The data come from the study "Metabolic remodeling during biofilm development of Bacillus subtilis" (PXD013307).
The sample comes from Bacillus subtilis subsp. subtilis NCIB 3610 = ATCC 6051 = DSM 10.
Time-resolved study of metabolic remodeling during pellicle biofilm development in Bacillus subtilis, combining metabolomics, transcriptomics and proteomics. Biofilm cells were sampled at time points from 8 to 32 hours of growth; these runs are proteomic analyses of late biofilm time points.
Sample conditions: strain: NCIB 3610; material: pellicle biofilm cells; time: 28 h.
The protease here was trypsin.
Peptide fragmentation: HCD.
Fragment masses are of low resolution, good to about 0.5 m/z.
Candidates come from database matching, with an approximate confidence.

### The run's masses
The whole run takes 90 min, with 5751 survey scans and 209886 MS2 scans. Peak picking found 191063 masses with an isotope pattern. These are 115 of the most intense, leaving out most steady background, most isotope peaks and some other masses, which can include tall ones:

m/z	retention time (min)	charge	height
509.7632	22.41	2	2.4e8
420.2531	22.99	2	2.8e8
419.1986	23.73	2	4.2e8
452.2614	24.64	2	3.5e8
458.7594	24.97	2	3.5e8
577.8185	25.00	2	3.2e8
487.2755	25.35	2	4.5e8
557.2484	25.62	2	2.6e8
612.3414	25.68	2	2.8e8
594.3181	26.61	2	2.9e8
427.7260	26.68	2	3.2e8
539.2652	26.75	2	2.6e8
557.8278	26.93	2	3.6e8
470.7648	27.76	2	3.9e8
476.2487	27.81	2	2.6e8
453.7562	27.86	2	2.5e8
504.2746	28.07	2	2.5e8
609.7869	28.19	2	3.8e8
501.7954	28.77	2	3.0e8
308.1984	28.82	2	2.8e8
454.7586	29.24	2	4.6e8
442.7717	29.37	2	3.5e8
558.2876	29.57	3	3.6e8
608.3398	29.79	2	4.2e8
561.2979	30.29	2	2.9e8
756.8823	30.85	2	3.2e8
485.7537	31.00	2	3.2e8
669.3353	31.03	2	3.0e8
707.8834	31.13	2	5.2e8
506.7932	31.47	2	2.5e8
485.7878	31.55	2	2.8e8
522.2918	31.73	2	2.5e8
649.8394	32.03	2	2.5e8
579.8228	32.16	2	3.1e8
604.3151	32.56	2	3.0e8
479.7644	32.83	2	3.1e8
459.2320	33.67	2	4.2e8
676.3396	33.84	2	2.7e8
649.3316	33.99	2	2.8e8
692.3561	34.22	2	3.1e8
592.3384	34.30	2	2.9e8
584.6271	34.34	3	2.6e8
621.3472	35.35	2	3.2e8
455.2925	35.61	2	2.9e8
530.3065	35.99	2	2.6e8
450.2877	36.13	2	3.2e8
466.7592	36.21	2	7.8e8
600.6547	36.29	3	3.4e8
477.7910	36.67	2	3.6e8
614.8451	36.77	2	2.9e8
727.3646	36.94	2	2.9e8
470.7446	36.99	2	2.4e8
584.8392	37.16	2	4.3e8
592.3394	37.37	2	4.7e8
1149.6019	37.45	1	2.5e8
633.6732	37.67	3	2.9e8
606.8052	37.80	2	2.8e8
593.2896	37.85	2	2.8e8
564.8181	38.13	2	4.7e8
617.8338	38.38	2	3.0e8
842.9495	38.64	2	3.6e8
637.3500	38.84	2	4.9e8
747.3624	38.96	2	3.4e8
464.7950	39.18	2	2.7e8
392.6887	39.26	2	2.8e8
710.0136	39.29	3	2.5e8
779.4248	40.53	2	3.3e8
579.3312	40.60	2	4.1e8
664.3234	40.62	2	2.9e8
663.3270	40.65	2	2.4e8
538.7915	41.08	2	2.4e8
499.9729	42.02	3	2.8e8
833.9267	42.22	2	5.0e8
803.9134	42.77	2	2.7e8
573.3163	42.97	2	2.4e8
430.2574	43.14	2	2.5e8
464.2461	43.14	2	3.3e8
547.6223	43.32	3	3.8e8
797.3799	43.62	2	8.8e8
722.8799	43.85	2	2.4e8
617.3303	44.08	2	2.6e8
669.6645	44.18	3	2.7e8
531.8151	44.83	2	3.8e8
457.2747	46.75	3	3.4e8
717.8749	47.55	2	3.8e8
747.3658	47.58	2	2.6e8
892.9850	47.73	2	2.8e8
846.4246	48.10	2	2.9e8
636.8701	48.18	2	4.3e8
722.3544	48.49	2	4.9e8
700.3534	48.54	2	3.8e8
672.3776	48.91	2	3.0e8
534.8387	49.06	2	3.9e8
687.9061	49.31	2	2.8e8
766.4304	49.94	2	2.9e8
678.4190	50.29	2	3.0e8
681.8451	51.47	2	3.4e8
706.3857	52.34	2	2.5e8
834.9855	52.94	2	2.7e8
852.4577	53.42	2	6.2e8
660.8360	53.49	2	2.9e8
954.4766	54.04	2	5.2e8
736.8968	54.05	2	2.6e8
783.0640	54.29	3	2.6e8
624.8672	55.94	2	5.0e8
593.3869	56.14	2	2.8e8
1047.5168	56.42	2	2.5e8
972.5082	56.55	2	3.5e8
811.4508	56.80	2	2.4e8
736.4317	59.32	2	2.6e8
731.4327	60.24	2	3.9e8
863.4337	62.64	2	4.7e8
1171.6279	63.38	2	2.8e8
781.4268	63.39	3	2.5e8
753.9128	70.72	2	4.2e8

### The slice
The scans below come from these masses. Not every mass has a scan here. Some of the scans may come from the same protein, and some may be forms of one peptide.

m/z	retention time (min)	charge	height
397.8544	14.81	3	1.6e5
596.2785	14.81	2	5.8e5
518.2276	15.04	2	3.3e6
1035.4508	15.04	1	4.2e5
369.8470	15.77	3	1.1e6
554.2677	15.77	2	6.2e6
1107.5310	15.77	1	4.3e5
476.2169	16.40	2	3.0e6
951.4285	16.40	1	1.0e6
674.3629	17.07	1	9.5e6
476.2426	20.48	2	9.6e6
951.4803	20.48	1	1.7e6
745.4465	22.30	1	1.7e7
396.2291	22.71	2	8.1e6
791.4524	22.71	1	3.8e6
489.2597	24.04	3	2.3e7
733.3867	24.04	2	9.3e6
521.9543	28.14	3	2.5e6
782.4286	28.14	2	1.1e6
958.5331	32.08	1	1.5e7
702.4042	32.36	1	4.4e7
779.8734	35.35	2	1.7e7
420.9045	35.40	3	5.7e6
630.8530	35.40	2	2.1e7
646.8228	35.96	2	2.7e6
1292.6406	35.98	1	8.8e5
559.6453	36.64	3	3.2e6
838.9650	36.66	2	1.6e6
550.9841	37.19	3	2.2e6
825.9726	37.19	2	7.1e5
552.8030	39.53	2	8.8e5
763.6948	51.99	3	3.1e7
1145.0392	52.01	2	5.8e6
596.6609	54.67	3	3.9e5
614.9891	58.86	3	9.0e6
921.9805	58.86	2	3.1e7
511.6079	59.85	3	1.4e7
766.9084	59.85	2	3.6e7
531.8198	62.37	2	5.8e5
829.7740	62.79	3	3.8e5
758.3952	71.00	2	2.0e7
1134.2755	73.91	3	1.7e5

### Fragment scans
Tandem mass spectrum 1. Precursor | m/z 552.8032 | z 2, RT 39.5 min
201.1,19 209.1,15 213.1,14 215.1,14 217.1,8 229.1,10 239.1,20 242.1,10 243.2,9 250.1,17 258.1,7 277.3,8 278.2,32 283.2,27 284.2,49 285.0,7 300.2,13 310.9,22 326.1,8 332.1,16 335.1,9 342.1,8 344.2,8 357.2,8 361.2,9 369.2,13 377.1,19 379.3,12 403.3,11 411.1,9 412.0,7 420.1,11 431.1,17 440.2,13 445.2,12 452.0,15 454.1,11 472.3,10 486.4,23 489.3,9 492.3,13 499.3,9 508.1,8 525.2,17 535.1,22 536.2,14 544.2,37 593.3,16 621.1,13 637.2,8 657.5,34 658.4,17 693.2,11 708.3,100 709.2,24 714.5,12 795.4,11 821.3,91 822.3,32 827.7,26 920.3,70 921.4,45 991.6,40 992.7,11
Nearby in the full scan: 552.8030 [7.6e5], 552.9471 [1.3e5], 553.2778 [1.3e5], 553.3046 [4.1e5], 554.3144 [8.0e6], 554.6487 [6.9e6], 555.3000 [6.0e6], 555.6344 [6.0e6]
Ranked matches: {"LAVLSEDVMK": "99%"}
Protein: Phosphoglucomutase (pgcA, P18159)
Peak identities: y2 (278.2) | b3 (284.2) | a4 (369.2) | y3 (377.1) | b4-H2O (379.3) | y4 (492.3) | precursor-H2O^2 (544.2) | y5 (621.1) | y6 (708.3) | y6 13C (709.2) | y7 (821.3) | y7 13C (822.3) | y8 (920.3) | y8 13C (921.4) | y9 (991.6) | y9 13C (992.7)

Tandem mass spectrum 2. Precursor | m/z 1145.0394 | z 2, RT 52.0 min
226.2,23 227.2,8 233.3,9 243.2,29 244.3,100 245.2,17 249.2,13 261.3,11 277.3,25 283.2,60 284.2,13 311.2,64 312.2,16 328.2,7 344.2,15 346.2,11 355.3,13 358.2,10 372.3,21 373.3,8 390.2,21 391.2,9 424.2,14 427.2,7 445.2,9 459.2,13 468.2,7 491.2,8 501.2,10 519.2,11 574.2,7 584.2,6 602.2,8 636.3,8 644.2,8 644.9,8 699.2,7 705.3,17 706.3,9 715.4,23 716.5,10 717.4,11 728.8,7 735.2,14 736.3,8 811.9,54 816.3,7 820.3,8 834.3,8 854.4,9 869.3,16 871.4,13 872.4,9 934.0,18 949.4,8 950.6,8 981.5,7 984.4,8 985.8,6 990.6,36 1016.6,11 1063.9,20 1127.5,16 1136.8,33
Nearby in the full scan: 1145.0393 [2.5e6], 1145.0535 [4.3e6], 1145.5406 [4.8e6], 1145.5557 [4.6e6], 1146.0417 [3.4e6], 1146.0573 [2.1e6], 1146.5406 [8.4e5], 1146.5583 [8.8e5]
Ranked matches: {"YFLEDGSWFC(+57.02)LRPSGTEPK": "99%"}
Protein: Phosphoglucomutase (pgcA, P18159)
Peak identities: y2-H2O (226.2) | y2 (244.3) | a2 (283.2) | b2 (311.2) | y3-H2O (355.3) | b3 (424.2) | y7 (715.4) | y7 13C (716.5) | y14^2 (811.9) | y8-NH3 (854.4) | y8 (871.4) | y8 13C (872.4) | y9 (984.4) | y10-NH3 or b9-H2O (1127.5)

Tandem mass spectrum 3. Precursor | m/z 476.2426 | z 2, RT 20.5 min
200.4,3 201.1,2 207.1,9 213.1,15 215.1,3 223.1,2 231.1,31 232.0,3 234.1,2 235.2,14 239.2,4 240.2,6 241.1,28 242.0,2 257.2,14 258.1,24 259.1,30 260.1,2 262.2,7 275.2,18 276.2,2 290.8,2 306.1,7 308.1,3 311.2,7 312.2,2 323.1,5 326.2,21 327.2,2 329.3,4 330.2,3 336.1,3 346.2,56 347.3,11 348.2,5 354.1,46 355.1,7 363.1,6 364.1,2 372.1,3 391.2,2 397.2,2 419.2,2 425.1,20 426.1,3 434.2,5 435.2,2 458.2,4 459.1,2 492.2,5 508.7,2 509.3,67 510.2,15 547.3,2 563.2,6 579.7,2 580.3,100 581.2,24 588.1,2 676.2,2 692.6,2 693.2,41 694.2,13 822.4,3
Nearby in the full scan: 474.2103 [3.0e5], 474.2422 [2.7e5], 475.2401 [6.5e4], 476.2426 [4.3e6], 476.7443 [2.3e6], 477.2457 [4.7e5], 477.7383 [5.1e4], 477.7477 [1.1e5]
Ranked matches: {"EEIAYAQK": "99%"}
Protein: RNA polymerase sigma factor SigA (sigA, P06224)
Peak identities: a2 (231.1) | b2-H2O (241.1) | y2-H2O (257.2) | y2-NH3 (258.1) | b2 (259.1) | y2 (275.2) | y3-NH3 (329.3) | y3 (346.2) | b3-H2O (354.1) | b3-H2O 13C (355.1) | b3 (372.1) | b4-H2O (425.1) | b4-H2O 13C (426.1) | y4 (509.3) | y4 13C (510.2) | y5 (580.3) | y5 13C (581.2) | y6 (693.2) | y6 13C (694.2) | y7 (822.4)

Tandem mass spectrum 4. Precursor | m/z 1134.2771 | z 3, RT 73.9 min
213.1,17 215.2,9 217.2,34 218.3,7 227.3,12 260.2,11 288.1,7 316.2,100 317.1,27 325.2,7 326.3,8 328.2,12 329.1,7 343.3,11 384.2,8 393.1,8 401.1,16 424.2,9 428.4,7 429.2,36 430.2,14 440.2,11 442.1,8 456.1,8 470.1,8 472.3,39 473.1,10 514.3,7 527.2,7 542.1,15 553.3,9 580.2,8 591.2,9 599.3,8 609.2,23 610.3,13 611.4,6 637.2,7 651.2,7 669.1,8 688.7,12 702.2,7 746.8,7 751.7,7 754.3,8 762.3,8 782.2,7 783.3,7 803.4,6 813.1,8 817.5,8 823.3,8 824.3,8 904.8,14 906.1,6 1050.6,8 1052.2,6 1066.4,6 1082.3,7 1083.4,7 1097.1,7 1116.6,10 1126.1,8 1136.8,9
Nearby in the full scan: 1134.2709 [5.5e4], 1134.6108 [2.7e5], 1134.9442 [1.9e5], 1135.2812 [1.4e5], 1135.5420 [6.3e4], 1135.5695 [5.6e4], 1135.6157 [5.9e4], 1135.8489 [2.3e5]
Ranked matches: {"TDVILNDYYLQTLALAAFPDLNITIHPDIK": "90%"}
Protein: Probable ABC transporter extracellular-binding protein YckB (yckB, P42400)
Peak identities: b4^2 (215.2) | b2 (217.2) | y2 (260.2) | a3 (288.1) | b3 (316.2) | b4 (429.2) | b4 13C (430.2) | y4 (472.3) | y4 13C (473.1) | a5 (514.3) | y5 (609.2) | y19^3 or y12^2 (688.7) | b7-NH3 (754.3) | y22^3 or y7 (823.3) | b16^2 (904.8) | y9 (1050.6)

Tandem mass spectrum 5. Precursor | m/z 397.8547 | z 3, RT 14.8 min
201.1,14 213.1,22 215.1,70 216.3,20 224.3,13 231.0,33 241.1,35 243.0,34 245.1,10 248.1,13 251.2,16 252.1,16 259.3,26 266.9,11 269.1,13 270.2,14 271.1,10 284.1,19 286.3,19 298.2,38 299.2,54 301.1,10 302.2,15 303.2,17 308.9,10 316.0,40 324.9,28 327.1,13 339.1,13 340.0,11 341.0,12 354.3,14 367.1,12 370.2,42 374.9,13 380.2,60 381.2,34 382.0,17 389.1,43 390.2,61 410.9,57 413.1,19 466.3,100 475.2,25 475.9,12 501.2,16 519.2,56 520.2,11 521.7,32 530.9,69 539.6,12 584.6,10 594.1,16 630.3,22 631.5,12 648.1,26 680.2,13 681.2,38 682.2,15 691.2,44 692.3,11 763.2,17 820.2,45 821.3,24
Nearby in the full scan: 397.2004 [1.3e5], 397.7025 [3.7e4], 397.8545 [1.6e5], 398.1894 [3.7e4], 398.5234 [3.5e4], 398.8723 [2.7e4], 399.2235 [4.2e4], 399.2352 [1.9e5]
Ranked matches: {"IEEGDEESKR": "99%"}
Protein: RNA polymerase sigma factor SigA (sigA, P06224)
Peak identities: b2 (243.0) | y2 (303.2) | y3 (390.2) | y7^2 (410.9) | y8^2 (475.2) | y4-H2O (501.2) | y4 (519.2) | y4 13C (520.2) | y9^2 (539.6) | y6 (763.2) | y7 (820.2) | y7 13C (821.3)

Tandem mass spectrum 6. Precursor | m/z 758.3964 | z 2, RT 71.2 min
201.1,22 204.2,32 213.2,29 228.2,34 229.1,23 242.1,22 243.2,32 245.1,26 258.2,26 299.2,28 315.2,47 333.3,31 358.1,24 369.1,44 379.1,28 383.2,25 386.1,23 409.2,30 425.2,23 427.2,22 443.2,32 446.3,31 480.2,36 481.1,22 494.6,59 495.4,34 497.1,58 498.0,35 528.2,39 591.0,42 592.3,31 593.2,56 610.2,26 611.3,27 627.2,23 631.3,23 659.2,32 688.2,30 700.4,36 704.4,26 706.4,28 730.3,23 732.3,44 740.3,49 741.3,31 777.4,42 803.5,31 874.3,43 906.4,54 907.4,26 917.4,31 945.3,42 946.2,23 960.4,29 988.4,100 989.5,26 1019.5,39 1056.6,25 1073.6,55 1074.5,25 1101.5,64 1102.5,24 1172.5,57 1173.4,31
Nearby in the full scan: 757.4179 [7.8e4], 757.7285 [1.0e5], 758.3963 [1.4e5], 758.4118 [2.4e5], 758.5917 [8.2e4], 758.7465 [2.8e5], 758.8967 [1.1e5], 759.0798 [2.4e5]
Ranked matches: {"(-17.03)-QGAEQIEAILASFR": "99%"}
Protein: Phosphoglucomutase (pgcA, P18159)
Peak identities: b4 (369.1) | y3 (409.2) | y4 (480.2) | b5 (497.1) | b6-H2O (592.3) | b6-NH3 or y5 (593.2) | b6 (610.2) | y6 (706.4) | y7 (777.4) | y8 (906.4) | y8 13C (907.4) | y9 (1019.5)

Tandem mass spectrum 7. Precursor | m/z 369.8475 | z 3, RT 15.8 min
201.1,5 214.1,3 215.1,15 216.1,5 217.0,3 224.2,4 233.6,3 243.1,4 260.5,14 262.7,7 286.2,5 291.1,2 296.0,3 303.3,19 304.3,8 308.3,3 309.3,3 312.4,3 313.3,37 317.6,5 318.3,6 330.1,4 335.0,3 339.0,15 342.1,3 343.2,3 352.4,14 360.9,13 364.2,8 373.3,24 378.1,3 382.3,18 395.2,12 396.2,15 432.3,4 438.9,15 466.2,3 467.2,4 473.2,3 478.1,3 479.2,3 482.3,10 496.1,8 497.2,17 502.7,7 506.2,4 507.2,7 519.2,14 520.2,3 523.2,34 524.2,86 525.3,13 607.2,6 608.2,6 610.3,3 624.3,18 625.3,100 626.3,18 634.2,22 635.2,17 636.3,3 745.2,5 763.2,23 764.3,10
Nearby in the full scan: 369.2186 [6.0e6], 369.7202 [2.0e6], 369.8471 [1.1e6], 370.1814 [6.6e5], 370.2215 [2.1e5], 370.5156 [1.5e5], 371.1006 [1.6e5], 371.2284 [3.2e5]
Ranked matches: {"GSSLEDSEKR": "99%"}
Protein: Phosphoglucomutase (pgcA, P18159)
Peak identities: y2 (303.3) | y5^2 (317.6) | b7^2 (339.0) | y6-H2O^2 (373.3) | y6^2 (382.3) | y3 (432.3) | y7^2 (438.9) | y8^2 (482.3) | y4 (519.2) | y4 13C (520.2) | y5 (634.2) | y6 (763.2) | y6 13C (764.3)

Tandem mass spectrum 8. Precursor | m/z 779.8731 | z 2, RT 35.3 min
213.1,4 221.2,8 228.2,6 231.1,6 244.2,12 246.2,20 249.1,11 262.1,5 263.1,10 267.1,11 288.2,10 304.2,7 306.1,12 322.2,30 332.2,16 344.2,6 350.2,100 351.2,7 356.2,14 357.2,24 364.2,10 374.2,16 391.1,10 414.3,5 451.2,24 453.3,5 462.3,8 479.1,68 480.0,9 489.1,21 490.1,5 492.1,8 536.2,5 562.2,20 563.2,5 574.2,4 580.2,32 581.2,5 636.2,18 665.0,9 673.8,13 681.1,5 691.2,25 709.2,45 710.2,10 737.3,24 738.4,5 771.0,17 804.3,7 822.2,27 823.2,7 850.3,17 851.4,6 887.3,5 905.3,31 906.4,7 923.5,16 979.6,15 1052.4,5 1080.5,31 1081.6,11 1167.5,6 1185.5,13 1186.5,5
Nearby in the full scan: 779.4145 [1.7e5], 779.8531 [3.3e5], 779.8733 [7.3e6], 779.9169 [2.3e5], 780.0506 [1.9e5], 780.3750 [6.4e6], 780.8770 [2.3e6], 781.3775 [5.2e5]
Ranked matches: {"(-17.03)-QTHETELTFDQVK": "99%"}
Protein: RNA polymerase sigma factor SigA (sigA, P06224)
Peak identities: b2 (213.1) | y2-H2O (228.2) | y2 (246.2) | a3 (322.2) | b3-H2O (332.2) | b3 (350.2) | b3 13C (351.2) | y3-H2O (356.2) | y3-NH3 (357.2) | y3 (374.2) | a4 (451.2) | b4 (479.1) | b4 13C (480.0) | y4 (489.1) | y4 13C (490.1) | b5-H2O (562.2) | b5 (580.2) | b5 13C (581.2) | y5 (636.2) | y11-H2O^2 (665.0) | y11^2 (673.8) | b6-H2O (691.2) | b6 (709.2) | b6 13C (710.2) | y6 (737.3) | y6 13C (738.4) | precursor-H2O^2 (771.0) | b7-H2O (804.3) | b7 (822.2) | b7 13C (823.2) | y7 (850.3) | y7 13C (851.4) | b8-H2O (905.3) | b8 (923.5) | y8 (979.6) | b9-H2O (1052.4) | y9 (1080.5) | y9 13C (1081.6) | b10-H2O (1167.5) | b10 (1185.5) | b10 13C (1186.5)

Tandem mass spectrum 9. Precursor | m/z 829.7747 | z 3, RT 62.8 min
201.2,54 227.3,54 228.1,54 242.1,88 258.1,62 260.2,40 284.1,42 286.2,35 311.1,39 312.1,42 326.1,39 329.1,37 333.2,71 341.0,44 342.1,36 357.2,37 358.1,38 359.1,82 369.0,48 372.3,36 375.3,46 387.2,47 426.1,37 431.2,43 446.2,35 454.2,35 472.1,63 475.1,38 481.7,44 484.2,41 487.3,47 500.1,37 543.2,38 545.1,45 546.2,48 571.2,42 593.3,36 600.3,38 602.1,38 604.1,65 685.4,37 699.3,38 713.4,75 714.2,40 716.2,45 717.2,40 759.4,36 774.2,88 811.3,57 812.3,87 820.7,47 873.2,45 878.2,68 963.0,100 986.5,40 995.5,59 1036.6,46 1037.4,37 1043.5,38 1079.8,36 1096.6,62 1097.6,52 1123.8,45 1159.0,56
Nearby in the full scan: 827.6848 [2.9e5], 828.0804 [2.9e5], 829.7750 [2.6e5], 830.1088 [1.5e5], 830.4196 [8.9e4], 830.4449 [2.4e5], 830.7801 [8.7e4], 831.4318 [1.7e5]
Ranked matches: {"AVASSFGLDTIDTLTGFK(+70.04)FIGEK": "65%"}
Protein: Phosphoglucomutase (pgcA, P18159), if the peptide is right
Peak identities: b3 (242.1) | b4 (329.1) | y3 (333.2) | y4 (446.2) | y5 (593.3) | y12^2 (713.4) | y14^2 (820.7) | y15^2 (878.2) | y17^2 (963.0) | y8 (995.5) | y18^2 (1036.6) | y9 (1096.6) | y9 13C (1097.6) | y20^2 (1123.8) | y21^2 (1159.0)

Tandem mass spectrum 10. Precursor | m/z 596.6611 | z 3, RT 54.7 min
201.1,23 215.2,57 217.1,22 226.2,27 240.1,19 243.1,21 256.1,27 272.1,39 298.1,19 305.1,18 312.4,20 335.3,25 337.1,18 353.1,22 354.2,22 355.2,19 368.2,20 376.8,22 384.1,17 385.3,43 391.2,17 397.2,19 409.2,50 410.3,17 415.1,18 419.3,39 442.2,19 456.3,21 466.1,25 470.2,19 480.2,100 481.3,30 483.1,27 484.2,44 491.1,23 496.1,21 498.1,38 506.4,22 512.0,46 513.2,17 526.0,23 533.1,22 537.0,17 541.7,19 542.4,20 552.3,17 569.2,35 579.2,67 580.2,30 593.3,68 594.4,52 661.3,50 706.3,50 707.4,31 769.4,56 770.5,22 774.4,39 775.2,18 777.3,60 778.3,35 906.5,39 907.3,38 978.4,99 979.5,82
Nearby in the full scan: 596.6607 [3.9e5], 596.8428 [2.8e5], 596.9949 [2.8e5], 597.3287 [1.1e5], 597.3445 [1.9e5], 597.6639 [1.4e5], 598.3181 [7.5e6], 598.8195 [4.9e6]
Relative to scan 6, the neutral mass is about 272.18 Da heavier. Shared peaks include that scan's y3, y4, y6, y7 and y8. Moved by the same mass: scan 6's b5 to 769.4 (b7 here).
Ranked matches: {"GK(+70.04)QGAEQIEAILASFR": "55%"}
Protein: Phosphoglucomutase (pgcA, P18159), if the peptide is right
Peak identities: b2 (256.1) | y2-NH3 (305.1) | b3 (384.1) | b7^2 (385.3) | y3-H2O (391.2) | y3 (409.2) | y3 13C (410.3) | b8^2 (442.2) | y4 (480.2) | y4 13C (481.3) | b9^2 (506.4) | b10^2 (541.7) | y5 (593.3) | y6 (706.3) | b7 (769.4) | b7 13C (770.5) | y7 (777.3) | y7 13C (778.3) | y8 (906.5)

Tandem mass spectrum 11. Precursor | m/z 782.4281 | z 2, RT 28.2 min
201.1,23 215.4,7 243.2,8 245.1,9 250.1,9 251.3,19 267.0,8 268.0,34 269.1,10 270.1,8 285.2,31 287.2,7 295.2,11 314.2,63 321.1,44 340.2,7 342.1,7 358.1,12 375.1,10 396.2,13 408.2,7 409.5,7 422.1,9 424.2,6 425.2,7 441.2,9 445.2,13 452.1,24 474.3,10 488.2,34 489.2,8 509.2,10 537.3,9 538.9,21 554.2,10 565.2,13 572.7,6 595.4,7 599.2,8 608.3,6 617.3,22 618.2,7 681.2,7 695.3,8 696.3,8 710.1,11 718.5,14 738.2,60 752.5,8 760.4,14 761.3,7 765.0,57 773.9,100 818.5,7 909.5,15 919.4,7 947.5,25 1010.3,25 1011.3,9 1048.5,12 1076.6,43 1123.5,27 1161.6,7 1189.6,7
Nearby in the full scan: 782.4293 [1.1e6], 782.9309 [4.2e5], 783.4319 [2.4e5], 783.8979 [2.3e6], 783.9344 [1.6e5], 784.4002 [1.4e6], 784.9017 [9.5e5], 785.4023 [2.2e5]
Ranked matches: {"KRGVLTYEEIAER": "99%"}
Protein: RNA polymerase sigma factor SigA (sigA, P06224)
Peak identities: b2 (285.2) | y2-NH3 (287.2) | a3 (314.2) | b3 (342.1) | y3-NH3 (358.1) | y3 (375.1) | b4-NH3 (424.2) | b4 (441.2) | b8^2 (474.3) | y4 (488.2) | y4 13C (489.2) | b5-NH3 (537.3) | b9^2 (538.9) | b5 (554.2) | b10^2 (595.4) | y5-H2O (599.2) | y5 (617.3) | y5 13C (618.2) | b12^2 (695.3) | y12^2 (718.5) | precursor-H2O^2 (773.9) | b7 (818.5) | y7 (909.5) | a8 (919.4) | b8 (947.5) | b9 (1076.6) | y9 (1123.5) | a10 (1161.6) | b10 (1189.6)

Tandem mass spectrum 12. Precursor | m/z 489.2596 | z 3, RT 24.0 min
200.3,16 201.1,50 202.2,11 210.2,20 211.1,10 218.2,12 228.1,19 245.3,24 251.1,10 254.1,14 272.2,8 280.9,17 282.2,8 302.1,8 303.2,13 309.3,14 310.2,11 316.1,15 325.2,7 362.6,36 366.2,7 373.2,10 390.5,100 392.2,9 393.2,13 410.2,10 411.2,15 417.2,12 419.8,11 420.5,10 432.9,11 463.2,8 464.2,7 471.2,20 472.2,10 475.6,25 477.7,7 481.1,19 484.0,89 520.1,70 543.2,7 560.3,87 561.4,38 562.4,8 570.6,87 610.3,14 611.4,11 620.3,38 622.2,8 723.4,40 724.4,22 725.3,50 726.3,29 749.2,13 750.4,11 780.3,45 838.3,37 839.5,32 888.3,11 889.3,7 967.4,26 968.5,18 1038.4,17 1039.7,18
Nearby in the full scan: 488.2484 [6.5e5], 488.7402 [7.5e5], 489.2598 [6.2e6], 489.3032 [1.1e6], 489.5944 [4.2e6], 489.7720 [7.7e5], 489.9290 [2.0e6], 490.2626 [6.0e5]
Ranked matches: {"QVVTAEDYAVSKR": "99%"}
Protein: Phosphoglucomutase (pgcA, P18159)
Peak identities: b2 (228.1) | y4^2 (245.3) | y2 (303.2) | y6^2 (362.6) | b4-H2O (410.2) | y7^2 (419.8) | y4-H2O or a5 (471.2) | y9^2 (520.1) | y5-NH3 (543.2) | y5 (560.3) | y5 13C (561.4) | y10^2 (570.6) | b6-H2O (610.3) | y11^2 (620.3) | y6 (723.4) | y6 13C (724.4) | b7-H2O (725.3) | b7-H2O 13C (726.3) | y7 (838.3) | b8-H2O (888.3) | y8 (967.4) | y8 13C (968.5) | y9 (1038.4)

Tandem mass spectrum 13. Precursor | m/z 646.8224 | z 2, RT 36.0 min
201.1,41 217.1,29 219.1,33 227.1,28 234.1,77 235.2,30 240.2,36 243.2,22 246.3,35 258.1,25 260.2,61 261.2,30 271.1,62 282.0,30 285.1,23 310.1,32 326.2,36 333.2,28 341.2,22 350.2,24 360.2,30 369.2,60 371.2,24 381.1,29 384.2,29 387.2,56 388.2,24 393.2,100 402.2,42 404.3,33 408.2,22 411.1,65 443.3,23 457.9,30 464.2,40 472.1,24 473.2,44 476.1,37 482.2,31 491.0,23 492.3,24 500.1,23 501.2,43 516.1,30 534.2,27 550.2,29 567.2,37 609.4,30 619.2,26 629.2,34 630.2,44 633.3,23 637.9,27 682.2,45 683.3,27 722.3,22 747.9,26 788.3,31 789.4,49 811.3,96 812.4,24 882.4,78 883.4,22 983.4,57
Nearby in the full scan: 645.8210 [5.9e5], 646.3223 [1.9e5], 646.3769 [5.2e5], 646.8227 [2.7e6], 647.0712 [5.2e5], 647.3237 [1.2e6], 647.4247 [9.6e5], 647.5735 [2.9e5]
Ranked matches: {"(-17.03)-QVVTAEDYAVSK": "99%"}
Protein: Phosphoglucomutase (pgcA, P18159)
Peak identities: y2-NH3 (217.1) | y2 (234.1) | b3 (310.1) | y3 (333.2) | b4-H2O (393.2) | y4 (404.3) | b4 (411.1) | b5-H2O (464.2) | b5 (482.2) | y9^2 (492.3) | y5-NH3 (550.2) | y5 (567.2) | precursor-H2O^2 (637.9) | y6 (682.2) | y7 (811.3) | y7 13C (812.4) | y8 (882.4) | y8 13C (883.4) | y9 (983.4)

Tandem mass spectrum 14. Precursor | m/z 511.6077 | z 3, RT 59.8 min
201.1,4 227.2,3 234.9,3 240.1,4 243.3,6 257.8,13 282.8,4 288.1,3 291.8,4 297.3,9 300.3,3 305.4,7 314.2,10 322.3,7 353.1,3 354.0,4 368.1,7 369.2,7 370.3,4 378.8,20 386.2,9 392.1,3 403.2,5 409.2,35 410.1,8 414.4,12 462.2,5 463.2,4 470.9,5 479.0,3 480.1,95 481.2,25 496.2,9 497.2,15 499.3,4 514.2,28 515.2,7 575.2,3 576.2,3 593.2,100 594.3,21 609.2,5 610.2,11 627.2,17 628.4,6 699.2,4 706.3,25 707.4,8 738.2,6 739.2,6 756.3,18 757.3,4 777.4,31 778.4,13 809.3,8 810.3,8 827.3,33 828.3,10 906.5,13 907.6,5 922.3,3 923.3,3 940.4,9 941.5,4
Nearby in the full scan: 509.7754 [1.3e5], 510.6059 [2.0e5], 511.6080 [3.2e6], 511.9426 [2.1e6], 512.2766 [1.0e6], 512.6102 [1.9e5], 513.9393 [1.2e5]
Compared with scan 6, this peptide measures about 17.02 Da heavier. Recurring here: that scan's y3, y4, y6, y7 and y8. Moved by the same mass: scan 6's b4 to 386.2, b5 to 514.2, b6 to 627.2.
Ranked matches: {"QGAEQIEAILASFR": "99%"}
Protein: Phosphoglucomutase (pgcA, P18159)
Peak identities: b5^2 (257.8) | y5^2 (297.3) | b6^2 (314.2) | y2 (322.3) | b4-H2O (368.1) | b7^2 (378.8) | b4 (386.2) | y3-NH3 (392.1) | y3 (409.2) | y3 13C (410.1) | b8^2 (414.4) | y4 (480.1) | y4 13C (481.2) | b5-H2O (496.2) | b5-NH3 (497.2) | b5 (514.2) | b5 13C (515.2) | y5-H2O (575.2) | y5-NH3 (576.2) | y5 (593.2) | y5 13C (594.3) | b6-H2O (609.2) | b6-NH3 (610.2) | b6 (627.2) | b6 13C (628.4) | y6 (706.3) | y6 13C (707.4) | b7-NH3 (739.2) | b7 (756.3) | b7 13C (757.3) | y7 (777.4) | y7 13C (778.4) | b8-H2O (809.3) | b8-NH3 (810.3) | b8 (827.3) | b8 13C (828.3) | y8 (906.5) | y8 13C (907.6) | b9 (940.4) | b9 13C (941.5)

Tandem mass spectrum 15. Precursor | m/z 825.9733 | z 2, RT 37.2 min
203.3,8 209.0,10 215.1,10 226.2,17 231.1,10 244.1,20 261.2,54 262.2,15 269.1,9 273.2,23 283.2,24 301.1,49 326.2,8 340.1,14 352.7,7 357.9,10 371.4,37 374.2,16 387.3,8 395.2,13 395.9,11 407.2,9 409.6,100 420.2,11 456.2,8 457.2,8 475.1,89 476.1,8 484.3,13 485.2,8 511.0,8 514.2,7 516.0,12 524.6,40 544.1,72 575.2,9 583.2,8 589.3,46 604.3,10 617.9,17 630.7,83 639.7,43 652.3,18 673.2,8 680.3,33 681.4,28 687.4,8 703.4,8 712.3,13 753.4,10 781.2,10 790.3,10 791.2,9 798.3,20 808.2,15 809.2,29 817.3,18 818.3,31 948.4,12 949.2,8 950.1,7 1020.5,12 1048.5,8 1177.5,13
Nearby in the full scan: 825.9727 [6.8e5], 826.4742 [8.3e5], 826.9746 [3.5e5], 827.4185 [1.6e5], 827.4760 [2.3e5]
Ranked matches: {"TIRIPVHMVETINK": "99%"}
Protein: RNA polymerase sigma factor SigA (sigA, P06224)
Peak identities: b2 (215.1) | y2-NH3 (244.1) | y2 (261.2) | b3 (371.4) | y3 (374.2) | a4 (456.2) | y4 (475.1) | y4 13C (476.1) | b4 (484.3) | b9^2 (524.6) | y5 (604.3) | a6 (652.3) | b6 (680.3) | y6 (703.4) | b8 (948.4) | b8 13C (949.2)

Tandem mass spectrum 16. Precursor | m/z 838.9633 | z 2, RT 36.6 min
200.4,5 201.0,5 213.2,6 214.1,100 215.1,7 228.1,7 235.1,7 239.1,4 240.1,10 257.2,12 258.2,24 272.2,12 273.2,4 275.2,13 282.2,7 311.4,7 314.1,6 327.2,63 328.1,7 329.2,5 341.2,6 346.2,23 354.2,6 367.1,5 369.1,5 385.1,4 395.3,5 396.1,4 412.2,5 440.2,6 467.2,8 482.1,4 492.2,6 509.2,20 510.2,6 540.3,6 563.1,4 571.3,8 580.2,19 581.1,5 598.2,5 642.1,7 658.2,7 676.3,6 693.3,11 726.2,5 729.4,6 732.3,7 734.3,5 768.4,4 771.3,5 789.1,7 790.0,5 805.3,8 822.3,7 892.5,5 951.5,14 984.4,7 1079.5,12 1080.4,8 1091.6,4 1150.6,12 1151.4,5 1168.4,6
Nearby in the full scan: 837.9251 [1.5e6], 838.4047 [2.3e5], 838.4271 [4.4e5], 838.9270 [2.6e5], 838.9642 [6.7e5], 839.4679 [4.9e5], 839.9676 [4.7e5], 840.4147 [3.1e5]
Relative to scan 3, the neutral mass is about 725.44 Da heavier. Shared peaks include that scan's y2, y3, y4, y5 and y6. Moved by the same mass: scan 3's b2 to 984.4 (b9 here).
Ranked matches: {"VNLLSAKEEIAYAQK": "99%"}
Protein: RNA polymerase sigma factor SigA (sigA, P06224)
Peak identities: b2 (214.1) | y2-H2O (257.2) | y2-NH3 (258.2) | y2 (275.2) | b3 (327.2) | y3 (346.2) | a4 (412.2) | b4 (440.2) | y8-H2O^2 (467.2) | y4-NH3 (492.2) | y4 (509.2) | y5 (580.2) | y5 13C (581.1) | b6 (598.2) | y6 (693.3) | y7-NH3 (805.3) | y8 (951.5) | b9 (984.4) | y9 (1079.5) | y9 13C (1080.4) | y10 (1150.6) | y10 13C (1151.4)

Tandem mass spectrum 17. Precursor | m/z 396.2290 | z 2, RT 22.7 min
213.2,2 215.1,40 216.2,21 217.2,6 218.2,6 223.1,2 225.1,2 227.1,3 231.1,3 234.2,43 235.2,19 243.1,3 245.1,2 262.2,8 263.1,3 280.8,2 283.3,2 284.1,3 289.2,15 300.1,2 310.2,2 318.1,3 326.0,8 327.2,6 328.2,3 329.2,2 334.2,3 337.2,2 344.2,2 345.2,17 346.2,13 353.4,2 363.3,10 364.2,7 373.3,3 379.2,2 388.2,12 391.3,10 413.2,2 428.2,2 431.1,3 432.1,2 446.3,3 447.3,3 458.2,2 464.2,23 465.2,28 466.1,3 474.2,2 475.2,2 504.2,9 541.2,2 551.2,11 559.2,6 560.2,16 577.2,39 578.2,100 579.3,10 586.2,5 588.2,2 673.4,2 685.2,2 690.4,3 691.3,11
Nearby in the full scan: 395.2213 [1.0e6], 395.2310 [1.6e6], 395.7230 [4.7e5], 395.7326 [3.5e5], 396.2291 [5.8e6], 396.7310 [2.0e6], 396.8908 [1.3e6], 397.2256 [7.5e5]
Ranked matches: {"TLLTESK": "99%"}
Protein: Phosphoglucomutase (pgcA, P18159)
Peak identities: b2 (215.1) | y2 (234.2) | y5^2 (289.2) | b3-H2O (310.2) | y3-H2O (345.2) | y3 (363.3) | y4-H2O (446.3) | y4 (464.2) | y5-NH3 (560.2) | y5 (577.2) | y6 (690.4)

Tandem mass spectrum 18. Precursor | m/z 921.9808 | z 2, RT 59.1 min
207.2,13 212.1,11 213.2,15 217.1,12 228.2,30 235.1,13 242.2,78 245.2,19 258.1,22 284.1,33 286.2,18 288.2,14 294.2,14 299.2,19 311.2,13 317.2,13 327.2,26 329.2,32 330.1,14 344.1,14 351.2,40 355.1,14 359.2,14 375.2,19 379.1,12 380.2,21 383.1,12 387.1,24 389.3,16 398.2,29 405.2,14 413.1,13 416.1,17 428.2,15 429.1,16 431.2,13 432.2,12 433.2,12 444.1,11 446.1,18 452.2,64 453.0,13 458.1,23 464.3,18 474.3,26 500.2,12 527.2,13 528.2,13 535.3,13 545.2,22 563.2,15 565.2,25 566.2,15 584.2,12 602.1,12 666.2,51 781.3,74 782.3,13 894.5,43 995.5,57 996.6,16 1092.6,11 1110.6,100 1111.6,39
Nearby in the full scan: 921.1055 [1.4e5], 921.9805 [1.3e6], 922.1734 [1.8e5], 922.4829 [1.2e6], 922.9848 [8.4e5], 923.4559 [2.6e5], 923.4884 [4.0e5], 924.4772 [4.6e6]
Ranked matches: {"AVASSFGLDTIDTLTGFK": "99%"}
Protein: Phosphoglucomutase (pgcA, P18159)
Peak identities: b3 (242.2) | y2 (294.2) | b4-H2O (311.2) | b4 (329.2) | y3 (351.2) | b5-H2O (398.2) | b5 (416.1) | y4 (452.2) | y4 13C (453.0) | a6 (535.3) | b6-H2O (545.2) | b6 (563.2) | y5 (565.2) | y6 (666.2) | y7 (781.3) | y7 13C (782.3) | y8 (894.5) | y9 (995.5) | y9 13C (996.6) | y10-H2O (1092.6) | y10 (1110.6) | y10 13C (1111.6)

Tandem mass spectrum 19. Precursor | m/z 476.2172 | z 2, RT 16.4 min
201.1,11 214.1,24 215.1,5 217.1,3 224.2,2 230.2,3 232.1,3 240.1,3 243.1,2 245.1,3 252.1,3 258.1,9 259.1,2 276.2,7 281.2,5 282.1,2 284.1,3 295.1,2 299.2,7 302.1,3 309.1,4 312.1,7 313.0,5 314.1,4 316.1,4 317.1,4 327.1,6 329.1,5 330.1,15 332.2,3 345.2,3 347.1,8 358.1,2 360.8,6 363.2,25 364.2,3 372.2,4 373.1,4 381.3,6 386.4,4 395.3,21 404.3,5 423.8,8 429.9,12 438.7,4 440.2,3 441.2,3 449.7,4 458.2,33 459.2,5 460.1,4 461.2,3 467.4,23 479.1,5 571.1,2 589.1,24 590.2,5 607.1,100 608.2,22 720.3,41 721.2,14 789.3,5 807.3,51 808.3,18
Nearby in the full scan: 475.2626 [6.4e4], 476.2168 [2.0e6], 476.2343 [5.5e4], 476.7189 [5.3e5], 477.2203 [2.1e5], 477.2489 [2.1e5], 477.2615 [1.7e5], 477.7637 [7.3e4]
Relative to scan 7, the neutral mass is about 156.10 Da lighter. Moved by the same mass: that scan's y3 to 276.2 (y2 here), y4 to 363.2 (y3 here), y6 to 607.1 (y5 here).
Ranked matches: {"GSSLEDSEK": "99%"}
Protein: Phosphoglucomutase (pgcA, P18159)
Peak identities: b3-H2O (214.1) | b3 (232.1) | y2-H2O (258.1) | y2 (276.2) | b4-H2O (327.1) | y3 (363.2) | y3 13C (364.2) | y7-H2O^2 (395.3) | precursor-H2O^2 (467.4) | b6-H2O (571.1) | b6 (589.1) | y5 (607.1) | y5 13C (608.2) | y6 (720.3) | y6 13C (721.2) | y7-H2O (789.3) | y7 (807.3) | y7 13C (808.3)

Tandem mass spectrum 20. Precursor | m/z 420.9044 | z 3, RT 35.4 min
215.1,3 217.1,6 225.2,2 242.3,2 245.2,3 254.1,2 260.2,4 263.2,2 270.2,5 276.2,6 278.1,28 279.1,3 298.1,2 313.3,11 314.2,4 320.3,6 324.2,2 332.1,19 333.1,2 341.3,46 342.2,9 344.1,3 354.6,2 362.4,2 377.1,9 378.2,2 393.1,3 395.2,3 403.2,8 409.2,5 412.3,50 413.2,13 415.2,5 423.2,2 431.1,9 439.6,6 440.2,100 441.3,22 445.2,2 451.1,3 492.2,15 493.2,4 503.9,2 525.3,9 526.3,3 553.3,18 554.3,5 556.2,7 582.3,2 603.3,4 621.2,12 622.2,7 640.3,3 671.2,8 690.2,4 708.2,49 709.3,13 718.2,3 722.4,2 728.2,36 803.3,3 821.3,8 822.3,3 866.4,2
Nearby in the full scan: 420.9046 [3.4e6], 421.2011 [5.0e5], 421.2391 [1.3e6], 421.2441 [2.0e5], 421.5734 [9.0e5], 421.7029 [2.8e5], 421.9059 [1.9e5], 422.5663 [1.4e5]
Relative to scan 1, this peptide measures about 156.10 Da heavier. The peaks in common include that scan's y2, y3, y4, y5, y6 and y7. Moved by the same mass: that scan's b3 to 440.2 (b4 here).
Ranked matches: {"RLAVLSEDVMK": "99%"}
Protein: Phosphoglucomutase (pgcA, P18159)
Peak identities: b2 (270.2) | y2 (278.1) | b3-NH3 (324.2) | b3 (341.3) | y6^2 (354.6) | y3 (377.1) | y3 13C (378.2) | a4 (412.3) | b4-NH3 (423.2) | b4 (440.2) | b4 13C (441.3) | y4 (492.2) | y4 13C (493.2) | b5 (553.3) | b5 13C (554.3) | y5 (621.2) | b6 (640.3) | y6 (708.2) | y6 13C (709.3) | y7 (821.3) | y7 13C (822.3) | b8-H2O (866.4)

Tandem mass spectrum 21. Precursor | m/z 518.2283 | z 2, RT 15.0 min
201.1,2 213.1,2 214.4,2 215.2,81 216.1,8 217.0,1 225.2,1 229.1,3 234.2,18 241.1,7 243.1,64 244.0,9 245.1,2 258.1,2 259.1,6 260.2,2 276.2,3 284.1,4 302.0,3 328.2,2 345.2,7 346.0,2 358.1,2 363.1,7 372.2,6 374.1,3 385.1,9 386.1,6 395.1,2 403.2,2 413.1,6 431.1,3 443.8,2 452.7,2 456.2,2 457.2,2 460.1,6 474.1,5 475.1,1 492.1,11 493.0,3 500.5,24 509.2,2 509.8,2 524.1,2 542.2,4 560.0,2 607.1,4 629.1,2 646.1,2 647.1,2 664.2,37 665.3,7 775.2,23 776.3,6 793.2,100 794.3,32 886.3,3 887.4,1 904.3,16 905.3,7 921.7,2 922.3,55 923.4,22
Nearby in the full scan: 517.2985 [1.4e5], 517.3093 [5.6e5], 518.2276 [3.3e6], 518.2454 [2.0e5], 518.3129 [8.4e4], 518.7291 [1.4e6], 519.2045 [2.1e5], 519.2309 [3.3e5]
Relative to scan 5, this peptide measures about 156.10 Da lighter. Shared peaks include scan 5's b2. Shifted by that mass: that scan's y3 to 234.2 (y2 here), y4 to 363.1 (y3 here), y6 to 607.1 (y5 here), y7 to 664.2 (y6 here).
Ranked matches: {"IEEGDEESK": "99%"}
Protein: RNA polymerase sigma factor SigA (sigA, P06224)
Peak identities: a2 (215.2) | y2 (234.2) | b2 (243.1) | y3-H2O (345.2) | y3 (363.1) | b3 (372.2) | y4-H2O (474.1) | y4 (492.1) | y4 13C (493.0) | precursor-H2O^2 (509.2) | y5 (607.1) | y6 (664.2) | y6 13C (665.3) | y7-H2O (775.2) | y7 (793.2) | y7 13C (794.3) | y8-H2O (904.3) | y8 (922.3) | y8 13C (923.4)

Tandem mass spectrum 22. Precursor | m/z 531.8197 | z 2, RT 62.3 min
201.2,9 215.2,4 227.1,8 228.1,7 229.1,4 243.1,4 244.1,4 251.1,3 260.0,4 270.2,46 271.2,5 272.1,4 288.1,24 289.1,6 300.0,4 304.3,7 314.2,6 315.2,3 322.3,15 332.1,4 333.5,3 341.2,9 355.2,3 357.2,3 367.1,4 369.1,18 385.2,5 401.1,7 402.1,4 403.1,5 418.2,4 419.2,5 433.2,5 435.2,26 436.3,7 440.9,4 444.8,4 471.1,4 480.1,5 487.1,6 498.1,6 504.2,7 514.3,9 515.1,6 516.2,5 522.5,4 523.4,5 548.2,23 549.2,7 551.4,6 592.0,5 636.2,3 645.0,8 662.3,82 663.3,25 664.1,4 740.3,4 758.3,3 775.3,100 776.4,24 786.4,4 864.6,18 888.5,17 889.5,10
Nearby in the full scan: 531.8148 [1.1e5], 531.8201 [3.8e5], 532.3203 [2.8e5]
Ranked matches: {"SSILNLLFR": "99%"}
Protein: Probable multidrug resistance ABC transporter ATP-binding/permease protein YheH (yheH, O07549)
Peak identities: a3 (260.0) | b3-H2O (270.2) | b3 (288.1) | y2 (322.3) | b4 (401.1) | y3-NH3 (418.2) | y3 (435.2) | y3 13C (436.3) | b5-NH3 (498.1) | y4 (548.2) | y4 13C (549.2) | y5 (662.3) | y5 13C (663.3) | y6 (775.3) | y6 13C (776.4) | y7 or b8 (888.5)

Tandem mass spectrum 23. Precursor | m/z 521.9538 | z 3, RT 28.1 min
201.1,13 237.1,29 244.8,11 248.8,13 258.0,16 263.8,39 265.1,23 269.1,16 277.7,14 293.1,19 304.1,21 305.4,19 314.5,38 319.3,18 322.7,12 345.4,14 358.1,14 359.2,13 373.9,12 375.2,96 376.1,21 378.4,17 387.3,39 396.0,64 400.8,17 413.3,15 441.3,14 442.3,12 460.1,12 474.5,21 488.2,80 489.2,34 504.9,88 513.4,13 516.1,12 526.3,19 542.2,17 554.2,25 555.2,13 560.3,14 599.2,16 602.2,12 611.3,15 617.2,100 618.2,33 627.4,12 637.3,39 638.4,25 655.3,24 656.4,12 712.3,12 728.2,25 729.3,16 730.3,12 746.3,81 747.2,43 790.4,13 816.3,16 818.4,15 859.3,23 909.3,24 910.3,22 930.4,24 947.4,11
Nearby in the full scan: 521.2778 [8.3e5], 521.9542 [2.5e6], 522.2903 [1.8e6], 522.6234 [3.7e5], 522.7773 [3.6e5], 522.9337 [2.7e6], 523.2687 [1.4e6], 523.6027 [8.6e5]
The same neutral mass as scan 11, at another charge and at about the same time. Recurring here: scan 11's b4, b5, b7, b8, y3, y4, y5 and y7.
Ranked matches: {"KRGVLTYEEIAER": "99%"}
Protein: RNA polymerase sigma factor SigA (sigA, P06224)
Peak identities: b5^2 (277.7) | y2 (304.1) | b6-H2O^2 (319.3) | y3-NH3 (358.1) | y6^2 (373.9) | y3 (375.2) | y3 13C (376.1) | b7-H2O^2 (400.8) | b4 (441.3) | y4 (488.2) | y4 13C (489.2) | precursor-H2O^3 (516.1) | a5 (526.3) | b5 (554.2) | y5-H2O (599.2) | y5 (617.2) | y5 13C (618.2) | b6-H2O (637.3) | b6 (655.3) | b6 13C (656.4) | y6 (746.3) | y6 13C (747.2) | b7 (818.4) | y7 (909.3) | b8 (947.4)

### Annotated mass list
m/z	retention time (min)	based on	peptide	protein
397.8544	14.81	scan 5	IEEGDEESKR	sigA
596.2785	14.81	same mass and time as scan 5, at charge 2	IEEGDEESKR	sigA
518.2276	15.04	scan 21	IEEGDEESK	sigA
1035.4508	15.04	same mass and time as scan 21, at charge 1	IEEGDEESK	sigA
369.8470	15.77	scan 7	GSSLEDSEKR	pgcA
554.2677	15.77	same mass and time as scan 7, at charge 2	GSSLEDSEKR	pgcA
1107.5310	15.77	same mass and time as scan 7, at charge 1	GSSLEDSEKR	pgcA
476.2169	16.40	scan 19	GSSLEDSEK	pgcA
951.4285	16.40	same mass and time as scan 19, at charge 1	GSSLEDSEK	pgcA
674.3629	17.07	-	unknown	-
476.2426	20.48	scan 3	EEIAYAQK	sigA
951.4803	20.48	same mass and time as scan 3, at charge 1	EEIAYAQK	sigA
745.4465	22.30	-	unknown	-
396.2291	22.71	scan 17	TLLTESK	pgcA
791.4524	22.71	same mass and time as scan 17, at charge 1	TLLTESK	pgcA
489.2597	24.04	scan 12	QVVTAEDYAVSKR	pgcA
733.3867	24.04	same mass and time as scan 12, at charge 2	QVVTAEDYAVSKR	pgcA
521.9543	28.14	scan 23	KRGVLTYEEIAER	sigA
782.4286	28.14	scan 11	KRGVLTYEEIAER	sigA
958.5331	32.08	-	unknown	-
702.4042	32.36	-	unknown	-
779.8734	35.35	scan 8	(-17.03)-QTHETELTFDQVK	sigA
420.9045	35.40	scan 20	RLAVLSEDVMK	pgcA
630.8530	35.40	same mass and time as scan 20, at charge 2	RLAVLSEDVMK	pgcA
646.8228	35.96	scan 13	(-17.03)-QVVTAEDYAVSK	pgcA
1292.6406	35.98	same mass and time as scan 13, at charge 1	(-17.03)-QVVTAEDYAVSK	pgcA
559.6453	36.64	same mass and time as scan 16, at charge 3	VNLLSAKEEIAYAQK	sigA
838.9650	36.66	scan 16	VNLLSAKEEIAYAQK	sigA
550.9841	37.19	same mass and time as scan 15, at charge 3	TIRIPVHMVETINK	sigA
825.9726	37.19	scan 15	TIRIPVHMVETINK	sigA
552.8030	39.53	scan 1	LAVLSEDVMK	pgcA
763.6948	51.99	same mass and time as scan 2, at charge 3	YFLEDGSWFC(+57.02)LRPSGTEPK	pgcA
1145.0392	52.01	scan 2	YFLEDGSWFC(+57.02)LRPSGTEPK	pgcA
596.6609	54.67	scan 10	GK(+70.04)QGAEQIEAILASFR (uncertain)	pgcA, if the peptide is right
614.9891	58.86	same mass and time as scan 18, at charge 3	AVASSFGLDTIDTLTGFK	pgcA
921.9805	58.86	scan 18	AVASSFGLDTIDTLTGFK	pgcA
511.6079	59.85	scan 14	QGAEQIEAILASFR	pgcA
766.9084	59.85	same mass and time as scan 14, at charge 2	QGAEQIEAILASFR	pgcA
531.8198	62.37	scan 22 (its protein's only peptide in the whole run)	SSILNLLFR	yheH (rests on one peptide)
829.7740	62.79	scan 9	AVASSFGLDTIDTLTGFK(+70.04)FIGEK (uncertain)	pgcA, if the peptide is right
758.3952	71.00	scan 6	(-17.03)-QGAEQIEAILASFR	pgcA
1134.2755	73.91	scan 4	TDVILNDYYLQTLALAAFPDLNITIHPDIK	yckB

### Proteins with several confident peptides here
- Scans 1, 2, 6, 7, 12, 13, 14, 17, 18, 19 and 20: 10 peptides of Phosphoglucomutase (pgcA, P18159). These scans cover residues 364-381, 467-480, 491-510, 524-542 and 551-570 of its 581 residues. Scans 9 and 10 may belong here too.
- Scans 3, 5, 8, 11, 15, 16, 21 and 23: 7 peptides of RNA polymerase sigma factor SigA (sigA, P06224). These scans cover residues 5-17, 26-38, 112-136 and 208-221 of its 371 residues.